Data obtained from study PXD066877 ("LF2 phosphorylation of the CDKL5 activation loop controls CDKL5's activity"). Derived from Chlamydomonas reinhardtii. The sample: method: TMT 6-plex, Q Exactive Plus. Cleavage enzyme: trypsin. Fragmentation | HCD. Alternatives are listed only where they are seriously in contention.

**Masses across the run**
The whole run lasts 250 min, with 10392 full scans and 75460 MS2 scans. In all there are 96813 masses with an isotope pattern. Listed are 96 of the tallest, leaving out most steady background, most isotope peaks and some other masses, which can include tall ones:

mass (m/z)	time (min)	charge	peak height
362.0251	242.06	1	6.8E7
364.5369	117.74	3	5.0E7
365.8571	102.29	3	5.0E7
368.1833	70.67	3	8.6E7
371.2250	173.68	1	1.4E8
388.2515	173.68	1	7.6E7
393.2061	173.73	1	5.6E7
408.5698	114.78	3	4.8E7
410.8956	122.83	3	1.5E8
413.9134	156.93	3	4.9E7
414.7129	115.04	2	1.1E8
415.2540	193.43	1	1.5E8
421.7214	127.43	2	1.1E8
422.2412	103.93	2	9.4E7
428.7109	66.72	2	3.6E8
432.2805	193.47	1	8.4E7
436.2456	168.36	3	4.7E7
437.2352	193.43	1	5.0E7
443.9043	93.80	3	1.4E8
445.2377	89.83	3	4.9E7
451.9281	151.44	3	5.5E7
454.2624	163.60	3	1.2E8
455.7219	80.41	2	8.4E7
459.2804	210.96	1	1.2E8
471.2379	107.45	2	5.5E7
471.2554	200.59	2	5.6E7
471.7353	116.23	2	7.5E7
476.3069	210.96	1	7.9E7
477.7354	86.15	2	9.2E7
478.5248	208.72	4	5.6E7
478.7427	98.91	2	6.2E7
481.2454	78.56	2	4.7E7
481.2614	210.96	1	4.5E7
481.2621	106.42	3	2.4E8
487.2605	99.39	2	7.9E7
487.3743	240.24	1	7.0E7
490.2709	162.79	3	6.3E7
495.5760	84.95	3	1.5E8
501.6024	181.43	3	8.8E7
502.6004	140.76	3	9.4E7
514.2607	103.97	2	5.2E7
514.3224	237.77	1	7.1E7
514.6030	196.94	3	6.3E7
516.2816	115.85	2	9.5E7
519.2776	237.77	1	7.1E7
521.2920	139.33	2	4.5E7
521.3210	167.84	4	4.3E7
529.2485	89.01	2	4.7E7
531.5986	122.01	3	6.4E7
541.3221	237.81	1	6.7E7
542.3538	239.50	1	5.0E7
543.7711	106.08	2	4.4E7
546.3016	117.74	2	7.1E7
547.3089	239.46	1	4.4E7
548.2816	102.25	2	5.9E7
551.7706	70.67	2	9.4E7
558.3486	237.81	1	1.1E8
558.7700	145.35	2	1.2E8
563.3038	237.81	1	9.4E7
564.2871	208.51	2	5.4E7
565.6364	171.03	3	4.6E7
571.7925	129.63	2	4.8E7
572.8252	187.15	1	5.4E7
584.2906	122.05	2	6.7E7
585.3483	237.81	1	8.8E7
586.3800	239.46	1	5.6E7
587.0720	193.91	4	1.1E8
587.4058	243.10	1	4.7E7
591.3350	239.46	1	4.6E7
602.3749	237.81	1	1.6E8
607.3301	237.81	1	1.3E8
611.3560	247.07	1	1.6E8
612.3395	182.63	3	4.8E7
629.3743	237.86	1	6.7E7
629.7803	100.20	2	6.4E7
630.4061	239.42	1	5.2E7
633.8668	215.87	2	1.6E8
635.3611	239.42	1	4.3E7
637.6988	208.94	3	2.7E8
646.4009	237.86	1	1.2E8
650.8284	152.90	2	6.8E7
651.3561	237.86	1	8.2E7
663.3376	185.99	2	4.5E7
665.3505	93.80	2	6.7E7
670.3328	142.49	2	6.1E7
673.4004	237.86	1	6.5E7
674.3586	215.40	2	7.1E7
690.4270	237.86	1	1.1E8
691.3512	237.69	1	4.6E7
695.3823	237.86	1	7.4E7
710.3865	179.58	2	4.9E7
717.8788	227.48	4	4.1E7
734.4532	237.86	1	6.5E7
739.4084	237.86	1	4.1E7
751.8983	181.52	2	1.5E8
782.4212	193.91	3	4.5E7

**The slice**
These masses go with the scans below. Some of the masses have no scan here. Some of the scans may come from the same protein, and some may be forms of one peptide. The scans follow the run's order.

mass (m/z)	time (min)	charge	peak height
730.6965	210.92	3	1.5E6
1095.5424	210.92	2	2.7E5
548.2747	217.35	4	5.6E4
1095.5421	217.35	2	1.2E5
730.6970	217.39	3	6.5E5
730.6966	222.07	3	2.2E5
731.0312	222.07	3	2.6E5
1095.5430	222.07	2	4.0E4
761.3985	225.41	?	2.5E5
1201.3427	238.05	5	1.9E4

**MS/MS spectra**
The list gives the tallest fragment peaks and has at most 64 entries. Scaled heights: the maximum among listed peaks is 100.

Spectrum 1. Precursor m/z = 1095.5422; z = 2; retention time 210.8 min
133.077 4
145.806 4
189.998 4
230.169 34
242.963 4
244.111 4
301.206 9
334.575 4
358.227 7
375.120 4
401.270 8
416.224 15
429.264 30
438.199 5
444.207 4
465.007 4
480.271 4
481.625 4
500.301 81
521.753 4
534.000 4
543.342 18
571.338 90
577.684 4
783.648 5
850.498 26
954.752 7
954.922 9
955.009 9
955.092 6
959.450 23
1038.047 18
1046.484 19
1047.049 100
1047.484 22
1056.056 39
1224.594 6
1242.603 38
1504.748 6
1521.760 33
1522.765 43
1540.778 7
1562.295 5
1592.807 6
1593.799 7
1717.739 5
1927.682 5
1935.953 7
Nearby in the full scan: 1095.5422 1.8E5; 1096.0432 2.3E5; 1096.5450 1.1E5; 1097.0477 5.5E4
Ranked matches:
- (tmt)-AGAAAPLS(ph)PVSPSGSGASPSGR (0.90)
Peaks accounted for: 416.22 (y4) | 959.45 (y11) | 1046.48 (y12) | 1242.60 (y14) | 301.21 (b1) | 358.23 (b2) | 429.26 (b3) | 500.30 (b4) | 571.34 (b5) | 1224.59 (y14-H2O) | 1521.76 (y17-H3PO4) | 1592.81 (y18-H3PO4) | 850.50 (b8-H3PO4) | 401.27 (a3) | 543.34 (a5) | 230.17 (cleaved tag) | 1047.48 (y12 isotope) | 1522.77 (y17-H3PO4 isotope) | 1593.80 (y18-H3PO4 isotope)

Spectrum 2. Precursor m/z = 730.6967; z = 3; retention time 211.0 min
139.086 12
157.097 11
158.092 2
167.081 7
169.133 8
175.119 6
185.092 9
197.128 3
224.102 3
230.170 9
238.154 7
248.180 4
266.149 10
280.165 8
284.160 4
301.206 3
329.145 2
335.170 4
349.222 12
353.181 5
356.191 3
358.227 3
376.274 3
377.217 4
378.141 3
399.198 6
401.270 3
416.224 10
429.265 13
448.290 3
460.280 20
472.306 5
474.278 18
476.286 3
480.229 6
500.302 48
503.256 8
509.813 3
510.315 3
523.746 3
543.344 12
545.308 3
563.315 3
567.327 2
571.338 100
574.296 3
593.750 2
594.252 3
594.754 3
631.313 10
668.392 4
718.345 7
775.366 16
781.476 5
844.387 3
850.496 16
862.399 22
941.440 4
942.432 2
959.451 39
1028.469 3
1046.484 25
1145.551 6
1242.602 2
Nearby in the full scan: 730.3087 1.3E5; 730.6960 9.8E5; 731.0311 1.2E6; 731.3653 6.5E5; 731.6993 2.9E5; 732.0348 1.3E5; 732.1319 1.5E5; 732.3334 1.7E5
The same neutral mass as scan 1, in a different charge state and at about the same time. Recurring here: that scan's b2, b3, b4, b5, y4, y11, y12 and y14.
Ranked matches:
- (tmt)-AGAAAPLS(ph)PVSPSGSGASPSGR (0.99)
Peaks accounted for: 175.12 (y1) | 416.22 (y4) | 503.26 (y5) | 574.30 (y6) | 631.31 (y7) | 718.35 (y8) | 775.37 (y9) | 862.40 (y10) | 959.45 (y11) | 480.23 (y11^2+) | 1046.48 (y12) | 523.75 (y12^2+) | 1145.55 (y13) | 1242.60 (y14) | 301.21 (b1) | 358.23 (b2) | 429.27 (b3) | 500.30 (b4) | 571.34 (b5) | 668.39 (b6) | 781.48 (b7) | 158.09 (y1-NH3) | 399.20 (y4-NH3) | 844.39 (y10-H2O) | 941.44 (y11-H2O) | 942.43 (y11-NH3) | 1028.47 (y12-H2O) | 850.50 (b8-H3PO4) | 401.27 (a3) | 472.31 (a4) | 543.34 (a5) | 157.10 (internal-SP-CO) | 167.08 (internal-SP-H2O) | 169.13 (internal-PV-CO) | 185.09 (internal-SP) | 197.13 (internal-PV) | 266.15 (internal-PVS-H2O) | 284.16 (internal-PVS) | 329.15 (internal-SPSG) | 378.14 (internal-PLS(ph)) | 230.17 (cleaved tag)

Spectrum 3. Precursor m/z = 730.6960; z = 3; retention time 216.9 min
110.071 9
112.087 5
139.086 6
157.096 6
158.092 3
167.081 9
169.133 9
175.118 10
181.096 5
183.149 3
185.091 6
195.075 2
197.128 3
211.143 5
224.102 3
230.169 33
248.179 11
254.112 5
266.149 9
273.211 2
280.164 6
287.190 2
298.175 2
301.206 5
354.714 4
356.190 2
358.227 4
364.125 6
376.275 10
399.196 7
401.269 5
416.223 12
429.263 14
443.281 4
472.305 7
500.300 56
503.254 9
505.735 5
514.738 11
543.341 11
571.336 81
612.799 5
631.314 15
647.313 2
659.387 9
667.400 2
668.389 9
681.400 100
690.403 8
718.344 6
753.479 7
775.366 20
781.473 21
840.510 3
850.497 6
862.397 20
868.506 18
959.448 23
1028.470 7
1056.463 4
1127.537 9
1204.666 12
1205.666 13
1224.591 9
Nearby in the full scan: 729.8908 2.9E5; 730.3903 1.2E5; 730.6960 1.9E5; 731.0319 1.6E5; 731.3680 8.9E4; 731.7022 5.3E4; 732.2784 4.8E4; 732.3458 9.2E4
Same precursor as scan 2, but 6 min later. A modification may sit on another residue here, which would move the fragments between the two sites. Shared peaks include scan 2's y1, y4, y5, y7, y8, y9, y10 and y11.
Ranked matches:
- (tmt)-AGAAAPLSPVS(ph)PSGSGASPSGR (0.99)
Peaks accounted for: 175.12 (y1) | 416.22 (y4) | 503.25 (y5) | 631.31 (y7) | 718.34 (y8) | 775.37 (y9) | 862.40 (y10) | 959.45 (y11) | 301.21 (b1) | 358.23 (b2) | 429.26 (b3) | 500.30 (b4) | 571.34 (b5) | 668.39 (b6) | 781.47 (b7) | 868.51 (b8) | 158.09 (y1-NH3) | 399.20 (y4-NH3) | 1028.47 (y12-H3PO4) | 514.74 (y12-H3PO4^2+) | 1127.54 (y13-H3PO4) | 1224.59 (y14-H3PO4) | 612.80 (y14-H3PO4^2+) | 850.50 (b8-H2O) | 273.21 (a1) | 401.27 (a3) | 472.31 (a4) | 543.34 (a5) | 753.48 (a7) | 840.51 (a8) | 157.10 (internal-SP-CO) | 167.08 (internal-SP-H2O) | 169.13 (internal-PV-CO) | 183.15 (internal-PL-CO) | 185.09 (internal-SP) | 197.13 (internal-PV) | 211.14 (internal-PL) | 280.16 (internal-PLS-H2O) | 298.18 (internal-PLS) | 364.13 (internal-PVS(ph)) | 112.09 (imm. R-NH3) | 230.17 (cleaved tag)

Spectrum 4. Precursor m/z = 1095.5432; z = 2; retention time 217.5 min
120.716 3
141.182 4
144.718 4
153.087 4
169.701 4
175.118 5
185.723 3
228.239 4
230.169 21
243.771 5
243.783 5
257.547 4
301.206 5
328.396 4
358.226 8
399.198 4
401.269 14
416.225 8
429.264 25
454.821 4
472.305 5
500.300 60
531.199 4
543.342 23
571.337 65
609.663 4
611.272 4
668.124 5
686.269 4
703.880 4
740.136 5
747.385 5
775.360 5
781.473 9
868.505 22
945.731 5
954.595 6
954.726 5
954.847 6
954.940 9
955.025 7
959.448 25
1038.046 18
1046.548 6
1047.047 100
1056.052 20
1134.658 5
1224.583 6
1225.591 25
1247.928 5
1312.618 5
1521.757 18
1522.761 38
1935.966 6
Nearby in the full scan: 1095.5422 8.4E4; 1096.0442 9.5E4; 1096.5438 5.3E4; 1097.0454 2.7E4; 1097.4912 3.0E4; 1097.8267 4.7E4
Same precursor as scan 1, but 7 min later. A modification may sit on another residue here, which would move the fragments between the two sites. Shared peaks include that scan's b1, b2, b3, b4, b5, y4 and y11.
Ranked matches:
- (tmt)-AGAAAPLSPVS(ph)PSGSGASPSGR (0.98)
Peaks accounted for: 175.12 (y1) | 416.23 (y4) | 775.36 (y9) | 959.45 (y11) | 301.21 (b1) | 358.23 (b2) | 429.26 (b3) | 500.30 (b4) | 571.34 (b5) | 781.47 (b7) | 868.51 (b8) | 399.20 (y4-NH3) | 1224.58 (y14-H3PO4) | 1521.76 (y17-H3PO4) | 401.27 (a3) | 472.31 (a4) | 543.34 (a5) | 1046.55 (precursor-H3PO4^2+) | 230.17 (cleaved tag)

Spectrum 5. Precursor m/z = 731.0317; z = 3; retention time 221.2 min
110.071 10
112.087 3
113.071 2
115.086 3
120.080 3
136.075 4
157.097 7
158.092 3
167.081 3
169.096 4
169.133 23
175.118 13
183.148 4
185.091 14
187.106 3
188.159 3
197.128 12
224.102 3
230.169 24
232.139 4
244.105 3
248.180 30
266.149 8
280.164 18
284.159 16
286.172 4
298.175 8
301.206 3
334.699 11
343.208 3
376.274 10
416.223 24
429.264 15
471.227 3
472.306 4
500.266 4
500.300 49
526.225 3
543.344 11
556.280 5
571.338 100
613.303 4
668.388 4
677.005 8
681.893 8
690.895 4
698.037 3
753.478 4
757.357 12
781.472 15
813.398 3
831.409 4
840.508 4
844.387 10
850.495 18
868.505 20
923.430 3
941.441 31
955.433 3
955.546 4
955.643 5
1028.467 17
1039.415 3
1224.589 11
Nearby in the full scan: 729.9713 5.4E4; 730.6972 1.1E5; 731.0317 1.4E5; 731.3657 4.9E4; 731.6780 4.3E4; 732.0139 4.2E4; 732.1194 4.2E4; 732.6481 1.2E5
Ranked matches:
- (tmt)-AGAAAPLSPVSPSGSGAS(ph)PSGR as its M+1 isotope (0.98)
Peaks accounted for: 175.12 (y1) | 232.14 (y2) | 416.22 (y4) | 1039.42 (y11) | 301.21 (b1) | 429.26 (b3) | 500.30 (b4) | 571.34 (b5) | 668.39 (b6) | 781.47 (b7) | 868.51 (b8) | 158.09 (y1-NH3) | 556.28 (y6-H3PO4) | 613.30 (y7-H3PO4) | 757.36 (y9-H3PO4) | 844.39 (y10-H3PO4) | 941.44 (y11-H3PO4) | 471.23 (y11-H3PO4^2+) | 1028.47 (y12-H3PO4) | 1224.59 (y14-H3PO4) | 850.50 (b8-H2O) | 472.31 (a4) | 543.34 (a5) | 753.48 (a7) | 840.51 (a8) | 698.04 (precursor-H3PO4^3+) | 157.10 (internal-SP-CO) | 167.08 (internal-SP-H2O) | 169.10 (internal-AP) | 169.13 (internal-PV-CO) | 185.09 (internal-SP) | 187.11 (internal-VS) | 197.13 (internal-PV) | 266.15 (internal-SPV-H2O) | 280.16 (internal-PLS-H2O) | 284.16 (internal-SPV) | 298.18 (internal-PLS) | 112.09 (imm. R-NH3) | 230.17 (cleaved tag)

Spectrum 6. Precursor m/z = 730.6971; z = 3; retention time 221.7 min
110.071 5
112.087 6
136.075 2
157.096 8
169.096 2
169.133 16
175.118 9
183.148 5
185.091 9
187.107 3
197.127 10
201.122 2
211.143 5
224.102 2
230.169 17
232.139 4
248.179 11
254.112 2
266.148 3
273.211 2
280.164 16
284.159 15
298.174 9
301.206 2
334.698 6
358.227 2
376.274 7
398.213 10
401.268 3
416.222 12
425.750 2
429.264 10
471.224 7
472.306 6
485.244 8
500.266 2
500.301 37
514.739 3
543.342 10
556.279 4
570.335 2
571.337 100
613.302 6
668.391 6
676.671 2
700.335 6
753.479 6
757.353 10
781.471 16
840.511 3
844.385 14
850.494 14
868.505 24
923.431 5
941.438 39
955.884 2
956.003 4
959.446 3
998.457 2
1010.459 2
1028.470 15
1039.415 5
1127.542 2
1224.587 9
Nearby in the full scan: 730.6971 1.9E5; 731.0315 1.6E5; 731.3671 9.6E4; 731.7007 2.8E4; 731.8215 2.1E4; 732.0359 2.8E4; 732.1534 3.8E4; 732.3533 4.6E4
The same neutral mass as scan 1, in a different charge state, but 11 min later. A modification may sit on another residue here, which would move the fragments between the two sites. Recurring here: scan 1's b1, b2, b3, b4, b5 and y4.
Ranked matches:
- (tmt)-AGAAAPLSPVSPSGSGAS(ph)PSGR (0.95)
Peaks accounted for: 175.12 (y1) | 232.14 (y2) | 416.22 (y4) | 1039.42 (y11) | 301.21 (b1) | 358.23 (b2) | 429.26 (b3) | 500.30 (b4) | 571.34 (b5) | 668.39 (b6) | 781.47 (b7) | 868.51 (b8) | 398.21 (y4-H2O) | 485.24 (y5-H3PO4) | 556.28 (y6-H3PO4) | 613.30 (y7-H3PO4) | 700.34 (y8-H3PO4) | 757.35 (y9-H3PO4) | 844.39 (y10-H3PO4) | 941.44 (y11-H3PO4) | 471.22 (y11-H3PO4^2+) | 1028.47 (y12-H3PO4) | 514.74 (y12-H3PO4^2+) | 1127.54 (y13-H3PO4) | 1224.59 (y14-H3PO4) | 850.49 (b8-H2O) | 273.21 (a1) | 401.27 (a3) | 472.31 (a4) | 543.34 (a5) | 753.48 (a7) | 840.51 (a8) | 157.10 (internal-SP-CO) | 169.10 (internal-AP) | 169.13 (internal-PV-CO) | 183.15 (internal-PL-CO) | 185.09 (internal-SP) | 187.11 (internal-VS) | 197.13 (internal-PV) | 201.12 (internal-LS) | 211.14 (internal-PL) | 266.15 (internal-SPV-H2O) | 280.16 (internal-PLS-H2O) | 284.16 (internal-SPV) | 298.17 (internal-PLS) | 112.09 (imm. R-NH3) | 230.17 (cleaved tag)

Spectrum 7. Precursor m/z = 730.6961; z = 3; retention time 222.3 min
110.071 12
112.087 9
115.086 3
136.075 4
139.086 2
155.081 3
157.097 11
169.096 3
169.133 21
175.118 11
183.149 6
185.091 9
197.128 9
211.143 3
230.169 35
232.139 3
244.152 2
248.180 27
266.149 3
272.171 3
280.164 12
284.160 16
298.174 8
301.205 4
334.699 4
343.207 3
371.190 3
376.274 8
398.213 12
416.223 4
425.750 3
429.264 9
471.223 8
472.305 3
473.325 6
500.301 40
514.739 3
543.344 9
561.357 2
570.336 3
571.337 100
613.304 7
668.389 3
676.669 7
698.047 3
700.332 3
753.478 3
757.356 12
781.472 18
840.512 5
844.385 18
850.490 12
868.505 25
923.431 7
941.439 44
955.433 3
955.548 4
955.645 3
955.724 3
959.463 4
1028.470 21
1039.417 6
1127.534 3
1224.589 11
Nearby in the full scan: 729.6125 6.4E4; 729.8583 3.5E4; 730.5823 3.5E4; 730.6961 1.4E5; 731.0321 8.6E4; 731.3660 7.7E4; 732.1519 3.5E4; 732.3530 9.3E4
The same precursor as scan 3, but 5 min later. A modification may sit on another residue here, which would move the fragments between the two sites. Recurring here: that scan's b3, b4, b5, b6, b7, b8, y1 and y4.
Ranked matches:
- (tmt)-AGAAAPLSPVSPSGSGAS(ph)PSGR (0.90)
Peaks accounted for: 175.12 (y1) | 232.14 (y2) | 416.22 (y4) | 1039.42 (y11) | 301.21 (b1) | 429.26 (b3) | 500.30 (b4) | 571.34 (b5) | 668.39 (b6) | 781.47 (b7) | 868.51 (b8) | 398.21 (y4-H2O) | 613.30 (y7-H3PO4) | 700.33 (y8-H3PO4) | 757.36 (y9-H3PO4) | 844.39 (y10-H3PO4) | 941.44 (y11-H3PO4) | 471.22 (y11-H3PO4^2+) | 1028.47 (y12-H3PO4) | 514.74 (y12-H3PO4^2+) | 1127.53 (y13-H3PO4) | 1224.59 (y14-H3PO4) | 850.49 (b8-H2O) | 472.31 (a4) | 543.34 (a5) | 753.48 (a7) | 840.51 (a8) | 157.10 (internal-SP-CO) | 169.10 (internal-AP) | 169.13 (internal-PV-CO) | 183.15 (internal-PL-CO) | 185.09 (internal-SP) | 197.13 (internal-PV) | 211.14 (internal-PL) | 266.15 (internal-SPV-H2O) | 280.16 (internal-PLS-H2O) | 284.16 (internal-SPV) | 298.17 (internal-PLS) | 371.19 (internal-SPVS) | 112.09 (imm. R-NH3) | 230.17 (cleaved tag)

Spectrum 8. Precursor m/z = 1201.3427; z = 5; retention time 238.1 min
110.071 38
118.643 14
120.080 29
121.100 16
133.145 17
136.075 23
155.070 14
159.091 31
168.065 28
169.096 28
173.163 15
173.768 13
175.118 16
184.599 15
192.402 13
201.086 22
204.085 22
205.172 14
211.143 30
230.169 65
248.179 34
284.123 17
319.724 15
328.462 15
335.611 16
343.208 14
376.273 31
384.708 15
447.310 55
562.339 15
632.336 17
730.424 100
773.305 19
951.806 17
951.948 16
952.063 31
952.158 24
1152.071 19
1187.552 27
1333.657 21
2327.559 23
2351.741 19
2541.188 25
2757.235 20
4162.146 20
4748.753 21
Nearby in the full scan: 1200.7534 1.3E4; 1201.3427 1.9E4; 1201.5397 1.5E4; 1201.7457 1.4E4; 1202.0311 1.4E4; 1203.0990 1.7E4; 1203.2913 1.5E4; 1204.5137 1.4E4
Ranked matches: not identified

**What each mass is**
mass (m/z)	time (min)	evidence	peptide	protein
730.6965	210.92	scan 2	(tmt)-AGAAAPLS(ph)PVSPSGSGASPSGR	Leucine-rich repeat-containing protein 51 (A8IE76)
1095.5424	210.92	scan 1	(tmt)-AGAAAPLS(ph)PVSPSGSGASPSGR	Leucine-rich repeat-containing protein 51 (A8IE76)
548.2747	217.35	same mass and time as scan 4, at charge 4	(tmt)-AGAAAPLSPVS(ph)PSGSGASPSGR	Leucine-rich repeat-containing protein 51 (A8IE76)
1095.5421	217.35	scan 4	(tmt)-AGAAAPLSPVS(ph)PSGSGASPSGR	Leucine-rich repeat-containing protein 51 (A8IE76)
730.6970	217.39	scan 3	(tmt)-AGAAAPLSPVS(ph)PSGSGASPSGR	Leucine-rich repeat-containing protein 51 (A8IE76)
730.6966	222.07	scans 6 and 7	(tmt)-AGAAAPLSPVSPSGSGAS(ph)PSGR	Leucine-rich repeat-containing protein 51 (A8IE76)
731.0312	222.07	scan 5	(tmt)-AGAAAPLSPVSPSGSGAS(ph)PSGR as its M+1 isotope	Leucine-rich repeat-containing protein 51 (A8IE76)
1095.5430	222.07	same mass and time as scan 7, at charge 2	(tmt)-AGAAAPLSPVSPSGSGAS(ph)PSGR	Leucine-rich repeat-containing protein 51 (A8IE76)
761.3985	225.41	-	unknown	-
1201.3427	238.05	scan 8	unknown	-